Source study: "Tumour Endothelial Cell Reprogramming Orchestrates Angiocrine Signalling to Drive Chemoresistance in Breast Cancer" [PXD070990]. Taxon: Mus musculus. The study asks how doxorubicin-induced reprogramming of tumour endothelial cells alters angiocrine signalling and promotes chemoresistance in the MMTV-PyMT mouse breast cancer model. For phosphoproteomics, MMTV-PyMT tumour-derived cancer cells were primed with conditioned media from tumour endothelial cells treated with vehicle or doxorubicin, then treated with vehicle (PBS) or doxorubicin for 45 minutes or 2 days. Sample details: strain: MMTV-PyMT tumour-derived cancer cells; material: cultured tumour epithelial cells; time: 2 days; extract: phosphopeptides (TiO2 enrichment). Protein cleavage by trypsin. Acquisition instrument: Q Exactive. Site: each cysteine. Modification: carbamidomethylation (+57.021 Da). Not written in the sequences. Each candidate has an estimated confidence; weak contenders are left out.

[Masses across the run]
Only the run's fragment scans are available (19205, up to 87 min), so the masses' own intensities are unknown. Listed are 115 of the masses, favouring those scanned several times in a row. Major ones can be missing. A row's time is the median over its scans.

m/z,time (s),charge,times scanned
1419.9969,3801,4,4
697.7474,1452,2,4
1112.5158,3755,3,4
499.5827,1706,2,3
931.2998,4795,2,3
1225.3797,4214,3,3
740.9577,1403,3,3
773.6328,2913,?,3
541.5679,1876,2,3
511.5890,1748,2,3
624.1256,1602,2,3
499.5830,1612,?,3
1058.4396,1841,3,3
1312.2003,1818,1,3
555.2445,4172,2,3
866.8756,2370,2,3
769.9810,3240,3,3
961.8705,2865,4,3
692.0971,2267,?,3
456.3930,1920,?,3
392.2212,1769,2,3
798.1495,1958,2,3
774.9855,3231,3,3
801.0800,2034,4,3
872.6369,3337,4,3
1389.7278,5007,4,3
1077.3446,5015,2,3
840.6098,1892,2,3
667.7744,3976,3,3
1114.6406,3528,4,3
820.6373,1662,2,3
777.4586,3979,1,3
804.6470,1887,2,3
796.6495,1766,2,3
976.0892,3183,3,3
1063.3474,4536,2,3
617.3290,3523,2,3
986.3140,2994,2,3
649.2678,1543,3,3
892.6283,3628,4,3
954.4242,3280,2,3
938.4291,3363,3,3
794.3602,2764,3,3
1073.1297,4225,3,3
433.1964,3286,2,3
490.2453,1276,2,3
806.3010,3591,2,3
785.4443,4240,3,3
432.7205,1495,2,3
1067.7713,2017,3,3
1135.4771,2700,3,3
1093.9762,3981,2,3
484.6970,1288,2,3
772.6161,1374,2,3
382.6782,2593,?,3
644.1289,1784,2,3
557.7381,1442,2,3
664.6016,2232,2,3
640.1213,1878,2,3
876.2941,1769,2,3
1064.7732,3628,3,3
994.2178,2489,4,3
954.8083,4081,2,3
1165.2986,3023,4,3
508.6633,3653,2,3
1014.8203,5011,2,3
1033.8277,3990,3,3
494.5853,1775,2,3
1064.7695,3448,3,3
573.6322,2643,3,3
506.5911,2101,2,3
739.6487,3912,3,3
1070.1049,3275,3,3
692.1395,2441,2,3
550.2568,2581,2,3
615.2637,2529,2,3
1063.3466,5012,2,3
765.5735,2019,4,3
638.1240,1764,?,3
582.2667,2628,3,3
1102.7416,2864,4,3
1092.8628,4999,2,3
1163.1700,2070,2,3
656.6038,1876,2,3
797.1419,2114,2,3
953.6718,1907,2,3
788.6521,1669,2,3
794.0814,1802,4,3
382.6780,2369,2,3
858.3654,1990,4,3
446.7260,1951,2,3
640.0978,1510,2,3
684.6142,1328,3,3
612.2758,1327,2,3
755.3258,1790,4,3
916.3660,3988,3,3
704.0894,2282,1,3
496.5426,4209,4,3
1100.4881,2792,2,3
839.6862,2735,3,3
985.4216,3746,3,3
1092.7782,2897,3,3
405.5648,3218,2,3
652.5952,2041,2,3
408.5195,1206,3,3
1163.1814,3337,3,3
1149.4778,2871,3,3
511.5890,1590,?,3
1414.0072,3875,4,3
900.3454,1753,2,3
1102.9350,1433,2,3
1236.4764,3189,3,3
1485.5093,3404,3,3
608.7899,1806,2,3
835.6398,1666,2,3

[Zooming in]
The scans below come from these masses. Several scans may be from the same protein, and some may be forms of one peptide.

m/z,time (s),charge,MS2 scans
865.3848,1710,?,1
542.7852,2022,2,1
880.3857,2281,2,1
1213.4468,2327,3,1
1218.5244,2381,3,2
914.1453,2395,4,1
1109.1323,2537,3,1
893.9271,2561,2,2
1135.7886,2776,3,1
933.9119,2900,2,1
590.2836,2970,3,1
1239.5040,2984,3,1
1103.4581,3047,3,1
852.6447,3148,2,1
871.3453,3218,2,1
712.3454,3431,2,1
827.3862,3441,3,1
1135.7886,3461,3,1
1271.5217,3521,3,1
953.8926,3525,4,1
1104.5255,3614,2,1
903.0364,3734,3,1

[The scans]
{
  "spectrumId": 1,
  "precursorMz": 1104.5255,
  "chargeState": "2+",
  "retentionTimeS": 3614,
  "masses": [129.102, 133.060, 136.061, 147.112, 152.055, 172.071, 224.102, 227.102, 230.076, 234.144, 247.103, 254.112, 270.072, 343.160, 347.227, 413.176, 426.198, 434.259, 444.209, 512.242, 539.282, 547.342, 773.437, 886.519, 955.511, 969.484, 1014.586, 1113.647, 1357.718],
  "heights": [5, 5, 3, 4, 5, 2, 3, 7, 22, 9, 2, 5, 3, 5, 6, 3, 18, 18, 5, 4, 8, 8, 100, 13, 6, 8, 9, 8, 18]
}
ID: ATS[Phospho]PSNNVDEVQIPEISLSK
Chance of being right: 0.75
Other contenders: ATSPS[Phospho]NNVDEVQIPEISLSK (confidence 0.20)
Same sequence; the site is what is uncertain.
Source protein: Lysine-rich nucleolar protein 1 (Knop1, Q9Z2Q2)
Ions assigned (best match): 773.44: y7 | 1357.72: y12 | 434.26: y4 | 426.20: b5-98 | 886.52: y8 | 234.14: y2 | 1014.59: y9 | 969.48: y18-98(2+) | 1113.65: y10 | 547.34: y5 | 227.10: PE internal | 347.23: y3 | 129.10: y1-18 | 147.11: y1 | 512.24: PSNNV internal | 413.18: PSNN internal

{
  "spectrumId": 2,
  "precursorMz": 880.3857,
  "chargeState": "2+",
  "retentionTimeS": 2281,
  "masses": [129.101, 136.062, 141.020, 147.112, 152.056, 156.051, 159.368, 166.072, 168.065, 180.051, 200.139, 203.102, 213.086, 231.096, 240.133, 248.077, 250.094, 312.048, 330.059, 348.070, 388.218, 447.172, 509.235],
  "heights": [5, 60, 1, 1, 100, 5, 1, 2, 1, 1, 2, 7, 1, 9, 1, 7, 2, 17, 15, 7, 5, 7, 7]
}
ID: TETDITTVEQSS[Phospho]PSGK
Chance of being right: 0.65
Other contenders: TETDITTVEQS[Phospho]SPSGK (confidence 0.15)
Same sequence; the site is what is uncertain.
Source protein: Biorientation of chromosomes in cell division protein 1-like 1 (Bod1l, E9Q6J5), if the peptide is right
Ions assigned (best match): 231.10: b2 | 447.17: b4 | 203.10: a2 | 388.22: y4 | 129.10: y1-18 | 213.09: b2-18 | 147.11: y1

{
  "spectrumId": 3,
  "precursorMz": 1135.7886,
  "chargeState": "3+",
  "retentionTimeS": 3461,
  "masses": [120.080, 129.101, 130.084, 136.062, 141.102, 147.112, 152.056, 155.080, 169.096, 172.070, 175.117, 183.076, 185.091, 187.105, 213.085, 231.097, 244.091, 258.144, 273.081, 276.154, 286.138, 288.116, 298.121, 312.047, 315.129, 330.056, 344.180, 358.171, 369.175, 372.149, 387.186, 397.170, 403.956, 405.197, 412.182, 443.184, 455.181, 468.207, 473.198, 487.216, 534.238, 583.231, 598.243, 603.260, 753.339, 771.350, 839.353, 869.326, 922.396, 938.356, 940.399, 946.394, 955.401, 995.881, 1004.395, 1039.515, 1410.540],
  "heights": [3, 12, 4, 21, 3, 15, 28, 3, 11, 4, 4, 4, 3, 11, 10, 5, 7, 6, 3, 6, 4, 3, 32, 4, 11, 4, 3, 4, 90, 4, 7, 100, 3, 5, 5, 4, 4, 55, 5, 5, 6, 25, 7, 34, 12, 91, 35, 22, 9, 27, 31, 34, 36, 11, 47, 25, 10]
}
ID: QADVADQQTTELPAENGETENQS[Phospho]PAS[Phospho]EEEK
Chance of being right: 0.90
Source protein: Non-histone chromosomal protein HMG-14 (Hmgn1, P18608)
Ions assigned: 397.17: b4-17 | 771.35: y7-98 | 468.21: b5-17 | 1004.40: y18-98(2+) | 839.35: b8-17 | 603.26: y5-98 | 940.40: b9-17 | 583.23: b6-17 | 869.33: y7 | 147.11: y1 | 129.10: y1-18 | 169.10: PA internal | 315.13: b3 | 1410.54: y12-98 | 213.09: TE-18 internal | 387.19: y3-18 | 244.09: DQ internal | 598.24: PAENGE internal | 258.14: y2-18 | 276.15: y2 | 534.24: y4 | 412.18: PAEN internal | 405.20: y3 | 231.10: TE internal | 473.20: DQQT internal | 358.17: QQT internal | 443.18: ADQQ internal | 130.08: y1-17 | 183.08: b2-17 | 286.14: ADV internal | 372.15: DQQ internal | 172.07: NG internal | 344.18: TEL internal | 141.10: PA-28 internal | 288.12: GET internal

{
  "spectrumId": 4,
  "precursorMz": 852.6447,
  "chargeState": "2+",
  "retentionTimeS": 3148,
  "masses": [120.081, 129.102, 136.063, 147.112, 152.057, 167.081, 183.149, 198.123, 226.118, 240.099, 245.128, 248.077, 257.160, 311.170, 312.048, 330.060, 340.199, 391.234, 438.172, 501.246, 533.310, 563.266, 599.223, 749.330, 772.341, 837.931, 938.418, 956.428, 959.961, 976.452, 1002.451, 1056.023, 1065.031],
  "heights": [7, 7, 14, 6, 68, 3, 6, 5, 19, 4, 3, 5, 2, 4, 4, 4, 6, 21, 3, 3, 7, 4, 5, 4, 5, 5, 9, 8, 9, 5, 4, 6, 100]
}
ID: unassigned

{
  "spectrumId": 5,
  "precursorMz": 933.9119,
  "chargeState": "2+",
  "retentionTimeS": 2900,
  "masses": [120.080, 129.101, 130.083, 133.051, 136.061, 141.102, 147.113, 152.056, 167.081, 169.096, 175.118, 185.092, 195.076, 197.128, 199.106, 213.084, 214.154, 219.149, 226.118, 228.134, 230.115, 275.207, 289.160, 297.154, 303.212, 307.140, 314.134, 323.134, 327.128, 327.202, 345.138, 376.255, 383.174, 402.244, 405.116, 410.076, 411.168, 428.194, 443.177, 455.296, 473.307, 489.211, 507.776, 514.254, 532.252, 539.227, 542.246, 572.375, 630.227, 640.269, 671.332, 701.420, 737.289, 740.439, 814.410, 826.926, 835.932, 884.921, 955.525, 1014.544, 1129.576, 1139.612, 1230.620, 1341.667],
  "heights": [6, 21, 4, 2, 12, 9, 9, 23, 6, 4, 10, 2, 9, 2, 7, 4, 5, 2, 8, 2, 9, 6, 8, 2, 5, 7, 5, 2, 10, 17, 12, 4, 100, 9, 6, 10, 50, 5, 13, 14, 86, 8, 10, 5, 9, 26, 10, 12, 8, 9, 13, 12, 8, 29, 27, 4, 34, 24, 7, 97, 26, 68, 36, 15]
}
ID: AS[Phospho]PS[Phospho]PQPSSQPLQINR
Chance of being right: 0.90
Source protein: Echinoderm microtubule-associated protein-like 4 (Eml4, Q3UMY5)
Ions assigned: 1139.61: y10 | 740.44: y6 | 884.92: precursor-98(2+) | 175.12: y1 | 402.24: y3 | 630.23: b6-98 | 289.16: y2 | 955.53: y8 | 405.12: b4-98

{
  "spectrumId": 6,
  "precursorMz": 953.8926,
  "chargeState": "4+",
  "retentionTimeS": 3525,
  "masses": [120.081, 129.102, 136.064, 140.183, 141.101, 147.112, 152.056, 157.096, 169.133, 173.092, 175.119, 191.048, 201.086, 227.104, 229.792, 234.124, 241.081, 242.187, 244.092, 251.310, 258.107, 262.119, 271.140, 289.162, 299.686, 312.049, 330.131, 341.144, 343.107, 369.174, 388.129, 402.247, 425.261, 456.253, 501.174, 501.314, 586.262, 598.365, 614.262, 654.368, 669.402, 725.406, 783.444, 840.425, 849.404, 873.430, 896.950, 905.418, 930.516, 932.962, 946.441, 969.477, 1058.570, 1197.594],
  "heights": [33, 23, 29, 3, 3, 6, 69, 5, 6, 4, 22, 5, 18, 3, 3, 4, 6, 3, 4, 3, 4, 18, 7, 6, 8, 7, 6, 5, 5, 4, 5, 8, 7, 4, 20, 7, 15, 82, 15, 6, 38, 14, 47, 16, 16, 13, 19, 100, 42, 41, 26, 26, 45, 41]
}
ID: GVNFAEEPM[Oxidation]RS[Phospho]DS[Phospho]ENGEEEEAAEAGAFNAPVINR
Chance of being right: 0.90
Source protein: cAMP-dependent protein kinase type II-beta regulatory subunit (Prkar2b, P31324)
Ions assigned: 598.37: y5 | 783.44: y7 | 1058.57: y10 | 930.52: y8 | 669.40: y6 | 120.08: imm F | 129.10: a2 | 175.12: y1 | 402.25: y3 | 299.69: y5(2+) | 501.31: y4 | 271.14: b3 | 289.16: y2 | 330.13: AEE internal | 157.10: b2 | 258.11: EAG internal

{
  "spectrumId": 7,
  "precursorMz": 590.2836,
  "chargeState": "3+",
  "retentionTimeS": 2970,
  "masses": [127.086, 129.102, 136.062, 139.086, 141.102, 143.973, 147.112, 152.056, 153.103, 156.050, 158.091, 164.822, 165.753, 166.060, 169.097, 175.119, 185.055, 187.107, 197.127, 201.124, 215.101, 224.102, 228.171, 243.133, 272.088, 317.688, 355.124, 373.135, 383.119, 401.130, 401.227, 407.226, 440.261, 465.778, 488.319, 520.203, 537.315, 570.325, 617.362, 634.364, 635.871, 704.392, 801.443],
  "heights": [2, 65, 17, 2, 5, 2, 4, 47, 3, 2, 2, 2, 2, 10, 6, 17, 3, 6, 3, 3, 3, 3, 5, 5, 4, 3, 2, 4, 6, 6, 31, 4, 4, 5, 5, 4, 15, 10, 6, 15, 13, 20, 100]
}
ID: S[Phospho]DSELEVKPSESLLR
Chance of being right: 0.70
Other contenders: SDS[Phospho]ELEVKPSESLLR (confidence 0.30)
Same sequence; the site is what is uncertain.
Source protein: Phosphatidate phosphatase LPIN2 (Lpin2, Q99PI5)
Ions assigned (best match): 801.44: y7 | 401.23: y7(2+) | 704.39: y6 | 175.12: y1 | 635.87: y11(2+) | 570.33: y10-18(2+) | 617.36: y5 | 401.13: b4-98 | 488.32: y4 | 243.13: EL internal | 228.17: VK internal | 272.09: b3-98 | 185.06: b2-98 | 201.12: SL internal | 158.09: y1-17

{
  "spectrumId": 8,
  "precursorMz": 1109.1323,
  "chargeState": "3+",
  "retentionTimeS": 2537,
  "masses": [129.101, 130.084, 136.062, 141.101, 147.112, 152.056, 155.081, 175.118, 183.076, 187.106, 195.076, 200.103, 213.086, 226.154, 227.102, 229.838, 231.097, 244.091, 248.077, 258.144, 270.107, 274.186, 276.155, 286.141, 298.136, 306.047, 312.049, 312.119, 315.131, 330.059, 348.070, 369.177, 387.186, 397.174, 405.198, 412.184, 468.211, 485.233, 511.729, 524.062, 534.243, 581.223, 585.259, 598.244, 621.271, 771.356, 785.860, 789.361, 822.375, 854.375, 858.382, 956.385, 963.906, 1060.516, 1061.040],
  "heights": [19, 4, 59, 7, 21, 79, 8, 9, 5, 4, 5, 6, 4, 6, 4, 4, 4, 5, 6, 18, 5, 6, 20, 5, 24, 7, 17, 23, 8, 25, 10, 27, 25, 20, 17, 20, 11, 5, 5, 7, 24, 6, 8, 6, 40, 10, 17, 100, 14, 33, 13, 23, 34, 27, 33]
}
Relative to scan 3, the neutral mass is about 79.97 Da lighter. Shared peaks include that scan's b3, y1, y2, y3 and y4. Shifted by that mass: that scan's y7 to 789.36.
ID: QADVADQQTTELPAENGETENQS[Phospho]PASEEEK
Chance of being right: 0.90
Source protein: Non-histone chromosomal protein HMG-14 (Hmgn1, P18608)
Ions assigned: 789.36: y7 | 621.27: y5 | 387.19: y3-18 | 534.24: y4 | 147.11: y1 | 397.17: b4-17 | 412.18: PAEN internal | 276.16: y2 | 129.10: y1-18 | 258.14: y2-18 | 405.20: y3 | 858.38: y8-98 | 468.21: b5-17 | 771.36: y7-18 | 315.13: b3 | 598.24: PAENGE internal | 200.10: b2 | 183.08: b2-17 | 485.23: b5 | 286.14: ADV internal | 130.08: y1-17

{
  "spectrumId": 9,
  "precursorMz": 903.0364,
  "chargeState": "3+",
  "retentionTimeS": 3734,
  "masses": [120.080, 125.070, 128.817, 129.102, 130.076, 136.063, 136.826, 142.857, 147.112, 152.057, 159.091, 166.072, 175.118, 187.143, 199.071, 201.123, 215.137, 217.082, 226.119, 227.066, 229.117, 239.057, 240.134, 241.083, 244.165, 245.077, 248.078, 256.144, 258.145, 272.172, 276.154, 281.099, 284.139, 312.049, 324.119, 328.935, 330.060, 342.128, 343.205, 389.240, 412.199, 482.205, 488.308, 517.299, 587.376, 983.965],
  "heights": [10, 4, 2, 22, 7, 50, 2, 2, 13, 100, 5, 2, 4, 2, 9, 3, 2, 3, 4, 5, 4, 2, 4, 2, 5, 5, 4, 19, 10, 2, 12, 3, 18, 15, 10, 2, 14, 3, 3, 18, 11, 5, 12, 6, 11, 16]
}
ID: EDPWQEEKEES[Phospho]DT[Phospho]DLEVVLEK
Chance of being right: 0.90
Source protein: Lysine-rich nucleolar protein 1 (Knop1, Q9Z2Q2)
Ions assigned: 129.10: y1-18 | 389.24: y3 | 147.11: y1 | 276.15: y2 | 488.31: y4 | 587.38: y5 | 412.20: PWQ internal | 324.12: b3-18 | 258.15: y2-18 | 159.09: imm W | 245.08: b2 | 227.07: b2-18 | 217.08: a2 | 342.13: b3

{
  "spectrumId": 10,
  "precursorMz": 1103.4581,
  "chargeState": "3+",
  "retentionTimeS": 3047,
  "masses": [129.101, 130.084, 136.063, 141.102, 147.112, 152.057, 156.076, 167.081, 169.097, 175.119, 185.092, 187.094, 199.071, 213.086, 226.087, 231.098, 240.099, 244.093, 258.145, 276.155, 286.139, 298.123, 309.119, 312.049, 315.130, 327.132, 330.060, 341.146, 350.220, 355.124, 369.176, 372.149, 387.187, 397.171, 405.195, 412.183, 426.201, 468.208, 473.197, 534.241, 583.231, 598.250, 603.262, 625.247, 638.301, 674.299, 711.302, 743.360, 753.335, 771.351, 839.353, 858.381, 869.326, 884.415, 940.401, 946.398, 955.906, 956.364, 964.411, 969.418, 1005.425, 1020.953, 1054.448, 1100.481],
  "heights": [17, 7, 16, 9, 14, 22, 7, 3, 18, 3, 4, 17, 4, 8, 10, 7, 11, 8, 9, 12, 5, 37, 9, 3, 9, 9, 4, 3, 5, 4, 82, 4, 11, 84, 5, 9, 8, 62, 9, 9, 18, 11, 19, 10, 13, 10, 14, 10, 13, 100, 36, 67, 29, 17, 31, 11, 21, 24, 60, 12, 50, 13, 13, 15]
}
Against scan 8, this peptide measures about 17.02 Da lighter. The peaks in common include that scan's y1, y2, y3 and y4. Moved by the same mass: scan 8's b5 to 468.21.
ID: [Gln->pyro-Glu]-QADVADQQTTELPAENGETENQSPAS[Phospho]EEEK
Chance of being right: 0.99
Source protein: Non-histone chromosomal protein HMG-14 (Hmgn1, P18608)
Ions assigned: 771.35: y7-98 | 397.17: b4 | 369.18: a4 | 858.38: y8-98 | 468.21: b5 | 964.41: y18-98(2+) | 839.35: b8 | 940.40: b9 | 869.33: y7 | 956.36: y8 | 603.26: y5-98 | 169.10: PA internal | 583.23: b6 | 129.10: y1-18 | 1100.48: y10-98 | 711.30: b7 | 147.11: y1 | 1020.95: y19-98(2+) | 276.16: y2 | 598.25: PAENGE internal | 387.19: y3-18 | 674.30: y6-98 | 315.13: ADQ internal | 258.15: y2-18 | 473.20: DQQT internal | 141.10: PA-28 internal | 412.18: PAEN internal | 534.24: y4 | 213.09: TE-18 internal | 244.09: DQ internal | 231.10: TE internal | 130.08: y1-17 | 286.14: ADV internal | 405.20: y3 | 185.09: SP internal | 372.15: DQQ internal | 167.08: SP-18 internal

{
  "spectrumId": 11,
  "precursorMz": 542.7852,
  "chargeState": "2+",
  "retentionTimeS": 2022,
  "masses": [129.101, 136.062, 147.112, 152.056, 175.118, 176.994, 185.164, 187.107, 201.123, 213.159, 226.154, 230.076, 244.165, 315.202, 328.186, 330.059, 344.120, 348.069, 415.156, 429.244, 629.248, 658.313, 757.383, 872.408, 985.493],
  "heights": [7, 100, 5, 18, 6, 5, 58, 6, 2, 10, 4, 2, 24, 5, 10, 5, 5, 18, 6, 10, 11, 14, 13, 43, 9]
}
ID: VLDVNDNAPK
Chance of being right: 0.99
Source protein: Cadherin-11 (Cdh11, P55288) (or a close relative)
Ions assigned: 185.16: a2 | 872.41: y8 | 244.17: y2 | 658.31: y6 | 757.38: y7 | 328.19: b3 | 213.16: b2 | 429.24: y4 | 985.49: y9 | 129.10: y1-18 | 415.16: NDNA internal | 315.20: y3 | 344.12: NDN internal | 147.11: y1 | 226.15: y2-18 | 230.08: ND internal

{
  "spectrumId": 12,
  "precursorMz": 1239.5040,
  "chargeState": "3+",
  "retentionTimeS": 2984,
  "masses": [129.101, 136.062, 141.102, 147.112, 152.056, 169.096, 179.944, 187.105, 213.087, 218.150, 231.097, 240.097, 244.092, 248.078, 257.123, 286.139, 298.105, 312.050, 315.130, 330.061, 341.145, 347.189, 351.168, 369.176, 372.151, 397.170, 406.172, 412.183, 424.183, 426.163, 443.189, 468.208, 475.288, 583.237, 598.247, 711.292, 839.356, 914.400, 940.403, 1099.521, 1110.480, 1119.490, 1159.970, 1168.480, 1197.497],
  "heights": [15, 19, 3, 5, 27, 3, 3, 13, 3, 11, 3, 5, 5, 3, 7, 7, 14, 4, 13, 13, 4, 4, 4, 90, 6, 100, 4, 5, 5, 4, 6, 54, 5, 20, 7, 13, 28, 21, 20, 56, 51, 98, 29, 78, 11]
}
Against scan 10, the neutral mass is about 408.14 Da heavier. The peaks in common include scan 10's b4, b5, b6, b7, b8, b9 and y1.
ID: [Gln->pyro-Glu]-QADVADQQTTELPAENGETENQS[Phospho]PAS[Phospho]EEEKEAK
Chance of being right: 0.80
Other contenders: [Gln->pyro-Glu]-QADVADQQTTELPAENGET[Phospho]ENQSPAS[Phospho]EEEKEAK (confidence 0.10)
Same sequence; the site is what is uncertain.
Source protein: Non-histone chromosomal protein HMG-14 (Hmgn1, P18608)
Ions assigned (best match): 397.17: b4 | 369.18: a4 | 1168.48: y21-98(2+) | 1099.52: y10-98 | 468.21: b5 | 839.36: b8 | 583.24: b6 | 940.40: b9 | 129.10: y1-18 | 298.11: b3 | 711.29: b7 | 315.13: ADQ internal | 218.15: y2 | 1197.50: y10 | 286.14: ADV internal | 598.25: PAENGE internal | 257.12: QQ internal | 372.15: DQQ internal | 443.19: ADQQ internal | 244.09: DQ internal | 412.18: PAEN internal | 475.29: y4 | 147.11: y1 | 347.19: y3 | 231.10: TE internal | 213.09: TE-18 internal | 141.10: PA-28 internal | 169.10: PA internal

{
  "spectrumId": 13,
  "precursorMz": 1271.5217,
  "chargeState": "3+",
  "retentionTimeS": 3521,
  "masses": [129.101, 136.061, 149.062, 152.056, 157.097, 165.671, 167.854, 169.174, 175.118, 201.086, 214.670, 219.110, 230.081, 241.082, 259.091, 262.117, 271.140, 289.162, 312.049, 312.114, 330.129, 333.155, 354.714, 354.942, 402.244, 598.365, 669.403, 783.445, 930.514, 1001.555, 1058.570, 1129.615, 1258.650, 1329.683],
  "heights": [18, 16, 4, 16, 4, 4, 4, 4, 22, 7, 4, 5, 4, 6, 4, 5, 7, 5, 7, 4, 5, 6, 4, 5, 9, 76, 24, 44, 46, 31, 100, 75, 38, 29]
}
Same neutral mass as scan 6, at another charge and at about the same time. Shared peaks include that scan's y1, y2, y3, y5, y6, y7, y8 and y10.
ID: GVNFAEEPM[Oxidation]RS[Phospho]DS[Phospho]ENGEEEEAAEAGAFNAPVINR
Chance of being right: 0.90
Source protein: cAMP-dependent protein kinase type II-beta regulatory subunit (Prkar2b, P31324)
Ions assigned: 1058.57: y10 | 598.37: y5 | 1129.62: y11 | 930.51: y8 | 783.45: y7 | 1258.65: y12 | 1001.56: y9 | 1329.68: y13 | 669.40: y6 | 175.12: y1 | 129.10: a2 | 402.24: y3 | 201.09: AE internal | 271.14: b3 | 241.08: EE-18 internal | 333.16: NFA internal | 289.16: y2 | 330.13: AEE internal | 262.12: NF internal | 219.11: FA internal | 157.10: b2 | 259.09: EE internal

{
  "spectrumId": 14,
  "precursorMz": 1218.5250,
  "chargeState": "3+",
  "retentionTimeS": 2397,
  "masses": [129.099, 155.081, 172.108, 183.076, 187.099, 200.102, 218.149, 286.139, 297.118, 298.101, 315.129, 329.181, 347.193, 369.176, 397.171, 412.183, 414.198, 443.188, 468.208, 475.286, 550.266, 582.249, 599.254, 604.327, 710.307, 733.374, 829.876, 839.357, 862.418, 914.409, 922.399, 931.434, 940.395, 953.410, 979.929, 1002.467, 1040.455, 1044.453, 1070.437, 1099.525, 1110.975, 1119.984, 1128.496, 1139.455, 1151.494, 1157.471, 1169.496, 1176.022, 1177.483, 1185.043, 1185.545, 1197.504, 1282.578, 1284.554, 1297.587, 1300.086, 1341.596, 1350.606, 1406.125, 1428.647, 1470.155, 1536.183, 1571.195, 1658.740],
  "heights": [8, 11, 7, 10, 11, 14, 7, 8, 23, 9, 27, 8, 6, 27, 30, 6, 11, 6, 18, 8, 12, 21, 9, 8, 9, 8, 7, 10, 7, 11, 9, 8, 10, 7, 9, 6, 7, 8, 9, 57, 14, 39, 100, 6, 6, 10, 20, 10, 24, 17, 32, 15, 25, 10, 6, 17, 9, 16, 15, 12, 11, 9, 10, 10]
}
Relative to scan 8, this peptide measures about 328.18 Da heavier. Shared peaks include that scan's b2 and b3. Shifted by that mass: that scan's y1 to 475.29 (y4 here), y2 to 604.33 (y5 here), y3 to 733.37 (y6 here), y4 to 862.42 (y7 here).
ID: QADVADQQTTELPAENGETENQSPAS[Phospho]EEEKEAK
Chance of being right: 0.99
Source protein: Non-histone chromosomal protein HMG-14 (Hmgn1, P18608)
Ions assigned: 1128.50: y21-98(2+) | 1099.53: y10-98 | 1185.55: y22-98(2+) M+1 | 397.17: b4-17 | 315.13: b3 | 1282.58: b12-18 | 1177.48: y21(2+) | 297.12: b3-18 | 582.25: b6-18 | 1169.50: b11-18 | 468.21: b5-17 | 1300.09: y24-98(2+) | 1185.04: y22-98(2+) | 1350.61: y25-98(2+) | 1197.50: y10 | 200.10: b2 | 550.27: y10-98(2+) | 1428.65: y13-98 | 414.20: b4 | 183.08: b2-17 | 839.36: b8-17 | 940.40: b9-17 | 1658.74: y15-98 | 298.10: b3-17 | 710.31: b7-18 | 599.25: y10(2+) | 979.93: y18-98(2+) | 1536.18: y28-98(2+) | 604.33: y5 | 475.29: y4 | 286.14: ADV internal | 733.37: y6 | 931.43: y8-98 | 1044.45: y19-98(2+) | 329.18: y3-18 | 1040.46: b10-18 | 862.42: y7 | 218.15: y2 | 172.11: a2 | 829.88: y15-98(2+) | 412.18: PAEN internal | 347.19: y3 | 1002.47: y9-98 | 443.19: ADQQ internal

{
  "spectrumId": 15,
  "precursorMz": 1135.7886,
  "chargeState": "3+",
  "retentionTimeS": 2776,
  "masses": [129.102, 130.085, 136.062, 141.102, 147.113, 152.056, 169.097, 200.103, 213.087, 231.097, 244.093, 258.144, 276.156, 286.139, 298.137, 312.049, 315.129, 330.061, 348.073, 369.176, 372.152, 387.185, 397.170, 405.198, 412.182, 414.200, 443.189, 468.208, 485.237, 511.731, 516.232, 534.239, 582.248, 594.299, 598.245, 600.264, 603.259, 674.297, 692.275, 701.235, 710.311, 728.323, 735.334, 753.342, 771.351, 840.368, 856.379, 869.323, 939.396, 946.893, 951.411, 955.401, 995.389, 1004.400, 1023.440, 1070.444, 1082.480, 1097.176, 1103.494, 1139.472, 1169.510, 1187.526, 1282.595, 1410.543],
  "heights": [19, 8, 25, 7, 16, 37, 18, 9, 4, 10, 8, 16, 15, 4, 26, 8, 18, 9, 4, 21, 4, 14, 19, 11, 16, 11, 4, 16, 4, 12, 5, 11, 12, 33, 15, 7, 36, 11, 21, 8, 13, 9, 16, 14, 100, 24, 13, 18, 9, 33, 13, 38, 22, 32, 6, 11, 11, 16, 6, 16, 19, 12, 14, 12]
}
Same precursor as scan 3, but 11 min earlier. Recurring here: scan 3's b3, y1, y2, y3, y4 and y7.
ID: QADVADQQTTELPAENGETENQS[Phospho]PAS[Phospho]EEEK
Chance of being right: 0.90
Other contenders: QADVADQQTTELPAENGET[Phospho]ENQSPAS[Phospho]EEEK (confidence 0.05)
Same sequence; the site is what is uncertain.
Source protein: Non-histone chromosomal protein HMG-14 (Hmgn1, P18608)
Ions assigned (best match): 771.35: y7-98 | 603.26: y5-98 | 1004.40: y18-98(2+) | 397.17: b4-17 | 129.10: y1-18 | 1169.51: b11-18 | 169.10: PA internal | 869.32: y7 | 315.13: b3 | 258.14: y2-18 | 147.11: y1 | 468.21: b5-17 | 412.18: PAEN internal | 598.25: PAENGE internal | 276.16: y2 | 1282.60: b12-18 | 387.19: y3-18 | 710.31: b7-18 | 856.38: b8 | 1187.53: b11 | 582.25: b6-18 | 1410.54: y12-98 | 674.30: y6-98 | 405.20: y3 | 414.20: b4 | 534.24: y4 | 231.10: TE internal | 200.10: b2 | 728.32: b7 | 130.09: y1-17 | 244.09: DQ internal | 701.24: y5 | 141.10: PA-28 internal | 600.26: b6 | 516.23: y4-18 | 443.19: ADQQ internal | 213.09: TE-18 internal | 372.15: DQQ internal | 286.14: ADV internal | 485.24: b5

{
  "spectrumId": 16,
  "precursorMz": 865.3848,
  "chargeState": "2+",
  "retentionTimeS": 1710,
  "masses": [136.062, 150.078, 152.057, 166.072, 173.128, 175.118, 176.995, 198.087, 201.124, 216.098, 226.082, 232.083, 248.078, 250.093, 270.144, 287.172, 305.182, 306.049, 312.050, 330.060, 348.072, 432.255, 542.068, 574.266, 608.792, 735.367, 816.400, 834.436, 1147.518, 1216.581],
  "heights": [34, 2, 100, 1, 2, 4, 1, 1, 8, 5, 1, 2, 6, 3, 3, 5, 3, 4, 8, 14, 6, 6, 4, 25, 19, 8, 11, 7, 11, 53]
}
ID: LSSQPS[Phospho]TDVSTDKER
Chance of being right: 0.65
Other contenders: LSSQPST[Phospho]DVSTDKER (confidence 0.25)
Same sequence; the site is what is uncertain.
Source protein: Biorientation of chromosomes in cell division protein 1-like 1 (Bod1l, E9Q6J5)
Ions assigned (best match): 1216.58: y11-98 | 608.79: y11-98(2+) | 816.40: precursor-98(2+) | 735.37: y6 | 201.12: b2 | 834.44: y7 | 432.26: y3 | 175.12: y1 | 270.14: b3-18 | 173.13: a2

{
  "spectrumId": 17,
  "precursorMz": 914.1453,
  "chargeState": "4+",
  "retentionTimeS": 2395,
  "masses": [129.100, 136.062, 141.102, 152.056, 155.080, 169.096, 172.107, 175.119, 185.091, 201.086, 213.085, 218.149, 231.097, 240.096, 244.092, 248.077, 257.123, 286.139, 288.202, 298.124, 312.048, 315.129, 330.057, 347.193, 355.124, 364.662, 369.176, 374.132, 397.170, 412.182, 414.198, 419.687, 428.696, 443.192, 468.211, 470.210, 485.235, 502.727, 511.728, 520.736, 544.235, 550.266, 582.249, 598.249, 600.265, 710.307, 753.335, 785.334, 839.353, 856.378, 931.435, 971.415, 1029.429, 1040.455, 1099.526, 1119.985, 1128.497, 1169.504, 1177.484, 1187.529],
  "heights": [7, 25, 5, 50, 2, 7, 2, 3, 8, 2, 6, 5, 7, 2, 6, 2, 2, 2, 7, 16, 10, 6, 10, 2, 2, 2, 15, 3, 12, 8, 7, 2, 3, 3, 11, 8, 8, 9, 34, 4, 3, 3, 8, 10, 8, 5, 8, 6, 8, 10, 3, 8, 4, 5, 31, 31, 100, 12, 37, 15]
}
The same neutral mass as scan 14, at another charge and at about the same time. The peaks in common include that scan's b3, b4, y2, y3 and y21(2+).
ID: QADVADQQTTELPAENGETENQSPAS[Phospho]EEEKEAK
Chance of being right: 0.90
Source protein: Non-histone chromosomal protein HMG-14 (Hmgn1, P18608)
Ions assigned: 1128.50: y21-98(2+) | 1177.48: y21(2+) | 1099.53: y10-98 | 1187.53: b11 | 1169.50: b11-18 | 397.17: b4-17 | 468.21: b5-17 | 598.25: PAENGE internal | 856.38: b8 | 839.35: b8-17 | 582.25: b6-18 | 600.27: b6 | 485.24: b5 | 412.18: PAEN internal | 185.09: SP internal | 169.10: PA internal | 414.20: b4 | 231.10: TE internal | 244.09: DQ internal | 785.33: y21(3+) | 315.13: b3 | 213.09: TE-18 internal | 141.10: PA-28 internal | 1040.46: b10-18 | 218.15: y2 | 710.31: b7-18 | 550.27: y10-98(2+) | 931.44: y8-98 | 443.19: ADQQ internal | 347.19: y3 | 201.09: AE internal | 257.12: QQ internal | 172.11: a2 | 286.14: ADV internal

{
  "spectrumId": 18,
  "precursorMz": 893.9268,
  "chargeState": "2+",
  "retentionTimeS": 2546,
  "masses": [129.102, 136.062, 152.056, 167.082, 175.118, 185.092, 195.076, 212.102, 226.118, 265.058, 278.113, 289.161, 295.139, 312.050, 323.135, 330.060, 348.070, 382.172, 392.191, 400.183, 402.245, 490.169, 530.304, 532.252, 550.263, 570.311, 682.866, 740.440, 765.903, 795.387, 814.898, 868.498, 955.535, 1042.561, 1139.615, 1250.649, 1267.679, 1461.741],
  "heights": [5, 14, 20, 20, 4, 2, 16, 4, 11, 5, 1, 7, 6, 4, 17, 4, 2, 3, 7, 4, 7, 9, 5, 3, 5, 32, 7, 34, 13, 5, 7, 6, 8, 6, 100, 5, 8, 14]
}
Compared with scan 5, the neutral mass is about 79.97 Da lighter. The peaks in common include scan 5's y1, y2, y3, y6, y8 and y10.
ID: ASPS[Phospho]PQPSSQPLQINR
Chance of being right: 0.98
Source protein: Echinoderm microtubule-associated protein-like 4 (Eml4, Q3UMY5)
Ions assigned: 1139.62: y10 | 740.44: y6 | 570.31: y10(2+) | 167.08: SP-18 internal | 765.90: y14-98(2+) | 226.12: PQ internal | 490.17: PS[Phospho]PQ internal | 955.54: y8 | 1267.68: y11 | 814.90: y14(2+) | 402.25: y3 | 682.87: y12(2+) | 289.16: y2 | 868.50: y7 | 1042.56: y9 | 265.06: PS[Phospho] internal | 530.30: y4 | 1250.65: y11-17 | 550.26: b6-98 | 175.12: y1 | 400.18: QPSS internal | 185.09: SP internal

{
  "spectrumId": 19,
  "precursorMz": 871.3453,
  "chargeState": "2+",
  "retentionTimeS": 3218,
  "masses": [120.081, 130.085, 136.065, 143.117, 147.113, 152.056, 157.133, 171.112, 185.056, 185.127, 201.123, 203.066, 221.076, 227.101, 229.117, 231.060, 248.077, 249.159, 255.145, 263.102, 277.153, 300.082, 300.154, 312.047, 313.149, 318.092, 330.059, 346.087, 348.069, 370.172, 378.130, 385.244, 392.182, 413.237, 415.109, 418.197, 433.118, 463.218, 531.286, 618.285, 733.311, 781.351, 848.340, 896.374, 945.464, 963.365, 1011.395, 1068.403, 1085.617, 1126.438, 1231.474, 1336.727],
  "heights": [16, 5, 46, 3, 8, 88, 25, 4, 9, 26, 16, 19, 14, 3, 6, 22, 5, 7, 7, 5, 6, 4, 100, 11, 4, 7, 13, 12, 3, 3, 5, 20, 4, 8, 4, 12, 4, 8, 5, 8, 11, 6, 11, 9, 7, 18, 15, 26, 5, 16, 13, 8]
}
ID: LADLYGS[Phospho]KDTFDDDS
Chance of being right: 0.80
Other contenders: LADLYGSKDT[Phospho]FDDDS (confidence 0.15)
Same sequence; the site is what is uncertain.
Source protein: Cadherin-11 (Cdh11, P55288)
Ions assigned (best match): 300.15: b3 | 185.13: b2 | 1068.40: y10-98 | 157.13: a2 | 385.24: a4 | 203.07: y2-18 | 120.08: imm F | 1011.40: y9-98 | 221.08: y2 | 1231.47: y11-98 | 346.09: DDD internal | 463.22: ADLY internal | 413.24: b4 | 318.09: y3-18 | 945.46: b9-98 | 378.13: FDD internal | 433.12: y4-18 | 392.18: DLY internal

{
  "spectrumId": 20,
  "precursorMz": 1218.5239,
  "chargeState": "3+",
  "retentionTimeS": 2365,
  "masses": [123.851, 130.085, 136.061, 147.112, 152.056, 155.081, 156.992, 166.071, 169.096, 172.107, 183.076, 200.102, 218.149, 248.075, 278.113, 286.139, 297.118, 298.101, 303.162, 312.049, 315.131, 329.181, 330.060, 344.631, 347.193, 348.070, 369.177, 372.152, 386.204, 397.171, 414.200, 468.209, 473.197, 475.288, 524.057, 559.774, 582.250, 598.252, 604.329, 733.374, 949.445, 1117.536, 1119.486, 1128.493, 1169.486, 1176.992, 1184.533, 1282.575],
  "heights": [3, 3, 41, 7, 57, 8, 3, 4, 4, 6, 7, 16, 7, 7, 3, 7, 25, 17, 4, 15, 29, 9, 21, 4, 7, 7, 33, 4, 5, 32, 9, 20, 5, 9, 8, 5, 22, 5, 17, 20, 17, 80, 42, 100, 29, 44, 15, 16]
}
The same neutral mass as scan 17, at another charge and at about the same time. A modification may sit on another residue here, which would move the fragments between the two sites. Recurring here: scan 17's b3, b4, y2 and y3.
ID: QADVADQQTTELPAENGETENQS[Phospho]PASEEEKEAK
Chance of being right: 0.85
Source protein: Non-histone chromosomal protein HMG-14 (Hmgn1, P18608)
Ions assigned: 1128.49: y21-98(2+) | 1117.54: y10 | 397.17: b4-17 | 315.13: b3 | 297.12: b3-18 | 582.25: b6-18 | 733.37: y6 | 468.21: b5-17 | 298.10: b3-17 | 604.33: y5 | 949.45: y8 | 1282.58: b12-18 | 200.10: b2 | 329.18: y3-18 | 475.29: y4 | 414.20: b4 | 347.19: y3 | 183.08: b2-17 | 218.15: y2 | 147.11: y1 | 286.14: ADV internal | 172.11: a2 | 473.20: DQQT internal | 386.20: a4 | 372.15: DQQ internal | 169.10: PA internal | 130.09: y1-17

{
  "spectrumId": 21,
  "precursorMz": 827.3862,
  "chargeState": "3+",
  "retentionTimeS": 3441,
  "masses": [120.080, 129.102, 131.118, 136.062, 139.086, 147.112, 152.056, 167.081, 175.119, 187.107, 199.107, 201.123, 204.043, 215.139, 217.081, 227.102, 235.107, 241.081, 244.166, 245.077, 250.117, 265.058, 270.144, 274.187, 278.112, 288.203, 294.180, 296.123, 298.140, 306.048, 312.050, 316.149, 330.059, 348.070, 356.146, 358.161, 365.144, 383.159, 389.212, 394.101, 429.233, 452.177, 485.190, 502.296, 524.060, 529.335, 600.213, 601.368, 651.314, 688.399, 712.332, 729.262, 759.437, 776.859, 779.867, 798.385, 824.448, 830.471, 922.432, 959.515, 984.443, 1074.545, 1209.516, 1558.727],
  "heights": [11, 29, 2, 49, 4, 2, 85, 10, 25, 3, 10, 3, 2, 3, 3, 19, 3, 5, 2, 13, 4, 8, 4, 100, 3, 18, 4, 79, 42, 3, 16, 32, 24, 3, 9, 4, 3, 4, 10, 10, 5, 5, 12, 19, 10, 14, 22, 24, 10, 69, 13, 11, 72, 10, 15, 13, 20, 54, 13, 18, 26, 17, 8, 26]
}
ID: S[Phospho]PESSIKIPEEEDEAASVLDVR
Chance of being right: 0.99
Source protein: REST corepressor 1 (Rcor1, Q8CFE3)
Ions assigned: 274.19: y2 | 296.12: b3-98 | 759.44: y7 | 688.40: y6 | 830.47: y8 | 1558.73: y14 | 175.12: y1 | 601.37: y5 | 600.21: PEEED internal | 824.45: b8-98 | 502.30: y4 | 227.10: PE internal | 959.52: y9 | 1074.55: y10 | 779.87: y14(2+) | 922.43: b8 | 245.08: ED internal | 712.33: b13-98(2+) | 485.19: PEEE internal | 729.26: PEEEDE internal | 389.21: y3 | 167.08: b2-98 | 199.11: PE-28 internal | 776.86: b14-98(2+) | 394.10: b3 | 356.15: PEE internal | 265.06: b2 | 383.16: b4-98 | 201.12: SI internal | 217.08: ES internal | 187.11: SV internal

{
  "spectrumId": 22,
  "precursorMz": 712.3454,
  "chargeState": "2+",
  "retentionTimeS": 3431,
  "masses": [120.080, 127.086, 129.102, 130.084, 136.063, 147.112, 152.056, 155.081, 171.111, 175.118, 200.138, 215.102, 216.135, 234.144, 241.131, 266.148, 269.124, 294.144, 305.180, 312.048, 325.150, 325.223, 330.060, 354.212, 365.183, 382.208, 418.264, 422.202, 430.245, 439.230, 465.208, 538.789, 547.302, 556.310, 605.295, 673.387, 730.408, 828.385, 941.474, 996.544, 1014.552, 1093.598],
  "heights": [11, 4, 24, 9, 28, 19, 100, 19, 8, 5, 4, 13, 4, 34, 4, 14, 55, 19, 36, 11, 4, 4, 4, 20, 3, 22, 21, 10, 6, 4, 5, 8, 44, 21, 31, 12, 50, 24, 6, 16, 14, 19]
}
ID: [Acetyl]-ATPGNLGS[Phospho]SVLASK
Chance of being right: 0.55
Other contenders: [Acetyl]-ATPGNLGSS[Phospho]VLASK (confidence 0.40)
Same sequence; the site is what is uncertain.
Source protein: Phosphatidylinositol 5-phosphate 4-kinase type-2 alpha (Pip4k2a, O70172)
Ions assigned (best match): 269.12: PGN internal | 730.41: y8-98 | 305.18: y3 | 234.14: y2 | 605.30: y12(2+) | 828.39: y8 | 129.10: y1-18 | 382.21: PGNL internal | 418.26: y4 | 556.31: y12-98(2+) | 147.11: y1 | 294.14: b3-18 | 155.08: PG internal | 1014.55: y11-98 | 215.10: b2 | 673.39: y7-98 | 130.08: y1-17 | 171.11: LG internal | 941.47: y9 | 465.21: b5-18 | 216.14: y2-18 | 439.23: PGNLG internal | 127.09: PG-28 internal

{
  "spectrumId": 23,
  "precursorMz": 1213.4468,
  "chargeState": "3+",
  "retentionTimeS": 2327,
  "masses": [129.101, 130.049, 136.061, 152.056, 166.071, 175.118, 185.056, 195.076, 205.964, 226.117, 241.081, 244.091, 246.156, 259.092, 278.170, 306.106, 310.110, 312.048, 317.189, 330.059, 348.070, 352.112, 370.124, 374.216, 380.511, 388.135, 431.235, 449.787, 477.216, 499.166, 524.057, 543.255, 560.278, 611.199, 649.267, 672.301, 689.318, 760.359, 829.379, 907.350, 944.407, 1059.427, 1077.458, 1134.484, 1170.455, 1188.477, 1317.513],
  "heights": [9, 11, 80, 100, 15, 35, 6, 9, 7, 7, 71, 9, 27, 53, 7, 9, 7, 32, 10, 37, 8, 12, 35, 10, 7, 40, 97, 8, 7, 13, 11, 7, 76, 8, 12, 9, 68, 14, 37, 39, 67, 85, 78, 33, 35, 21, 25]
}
ID: NPQHGDEEGLGGEEEEEEEEEEDDS[Phospho]AEEGGAAR
Chance of being right: 0.99
Source protein: Lysine-specific demethylase 2A (Kdm2a, P59997)
Ions assigned: 431.24: y5 | 1059.43: y11-98 | 1077.46: b10 | 560.28: y6 | 241.08: EE-18 internal | 689.32: y7 | 944.41: y10-98 | 259.09: EE internal | 388.14: EEE internal | 907.35: b8 | 829.38: y9-98 | 370.12: EEE-18 internal | 175.12: y1 | 1134.48: b11 | 246.16: y2 | 1317.51: y13-98 | 1188.48: y12-98 | 760.36: y8 | 649.27: b6 | 374.22: y4 | 317.19: y3 | 195.08: b2-17 | 672.30: y7-17 | 244.09: GGE internal | 543.26: y6-17 | 226.12: PQ internal | 477.22: b4

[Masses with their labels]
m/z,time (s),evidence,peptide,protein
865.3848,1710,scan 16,LSSQPS[Phospho]TDVSTDKER (site uncertain),Bod1l
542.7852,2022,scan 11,VLDVNDNAPK,Cdh11 (or a close relative)
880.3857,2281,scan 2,TETDITTVEQSS[Phospho]PSGK (uncertain),"Bod1l, if the peptide is right"
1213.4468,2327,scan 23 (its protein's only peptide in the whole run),NPQHGDEEGLGGEEEEEEEEEEDDS[Phospho]AEEGGAAR,Kdm2a (rests on one peptide)
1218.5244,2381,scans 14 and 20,QADVADQQTTELPAENGETENQSPAS[Phospho]EEEKEAK,Hmgn1
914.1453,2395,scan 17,QADVADQQTTELPAENGETENQSPAS[Phospho]EEEKEAK,Hmgn1
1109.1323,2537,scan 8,QADVADQQTTELPAENGETENQS[Phospho]PASEEEK,Hmgn1
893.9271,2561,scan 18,ASPS[Phospho]PQPSSQPLQINR,Eml4
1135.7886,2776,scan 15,QADVADQQTTELPAENGETENQS[Phospho]PAS[Phospho]EEEK (site uncertain),Hmgn1
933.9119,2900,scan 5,AS[Phospho]PS[Phospho]PQPSSQPLQINR,Eml4
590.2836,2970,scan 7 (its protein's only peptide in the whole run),S[Phospho]DSELEVKPSESLLR (site uncertain),Lpin2 (rests on one peptide)
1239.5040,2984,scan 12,[Gln->pyro-Glu]-QADVADQQTTELPAENGETENQS[Phospho]PAS[Phospho]EEEKEAK (site uncertain),Hmgn1
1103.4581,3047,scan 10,[Gln->pyro-Glu]-QADVADQQTTELPAENGETENQSPAS[Phospho]EEEK,Hmgn1
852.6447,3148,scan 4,no label,-
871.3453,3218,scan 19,LADLYGS[Phospho]KDTFDDDS (site uncertain),Cdh11
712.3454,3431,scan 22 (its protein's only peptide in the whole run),[Acetyl]-ATPGNLGS[Phospho]SVLASK (site uncertain),Pip4k2a (rests on one peptide)
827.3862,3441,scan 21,S[Phospho]PESSIKIPEEEDEAASVLDVR,Rcor1
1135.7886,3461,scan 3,QADVADQQTTELPAENGETENQS[Phospho]PAS[Phospho]EEEK,Hmgn1
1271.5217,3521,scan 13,GVNFAEEPM[Oxidation]RS[Phospho]DS[Phospho]ENGEEEEAAEAGAFNAPVINR,Prkar2b
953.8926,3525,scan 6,GVNFAEEPM[Oxidation]RS[Phospho]DS[Phospho]ENGEEEEAAEAGAFNAPVINR,Prkar2b
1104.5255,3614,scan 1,ATS[Phospho]PSNNVDEVQIPEISLSK (site uncertain),Knop1
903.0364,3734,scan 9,EDPWQEEKEES[Phospho]DT[Phospho]DLEVVLEK,Knop1

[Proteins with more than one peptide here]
- Scans 1 and 9: 2 peptides of Lysine-rich nucleolar protein 1 (Knop1, Q9Z2Q2). These scans cover residues 55-74 and 302-322 of its 478 residues.
- Scans 3, 8, 10, 12, 14, 15, 17 and 20: 2 peptides of Non-histone chromosomal protein HMG-14 (Hmgn1, P18608). These scans cover residues 62-94 of its 96 residues.
- Scans 11 and 19: 2 peptides of Cadherin-11 (Cdh11, P55288). These scans cover residues 478-487 and 782-796 of its 796 residues. 1 of the peptides could also come from a close relative.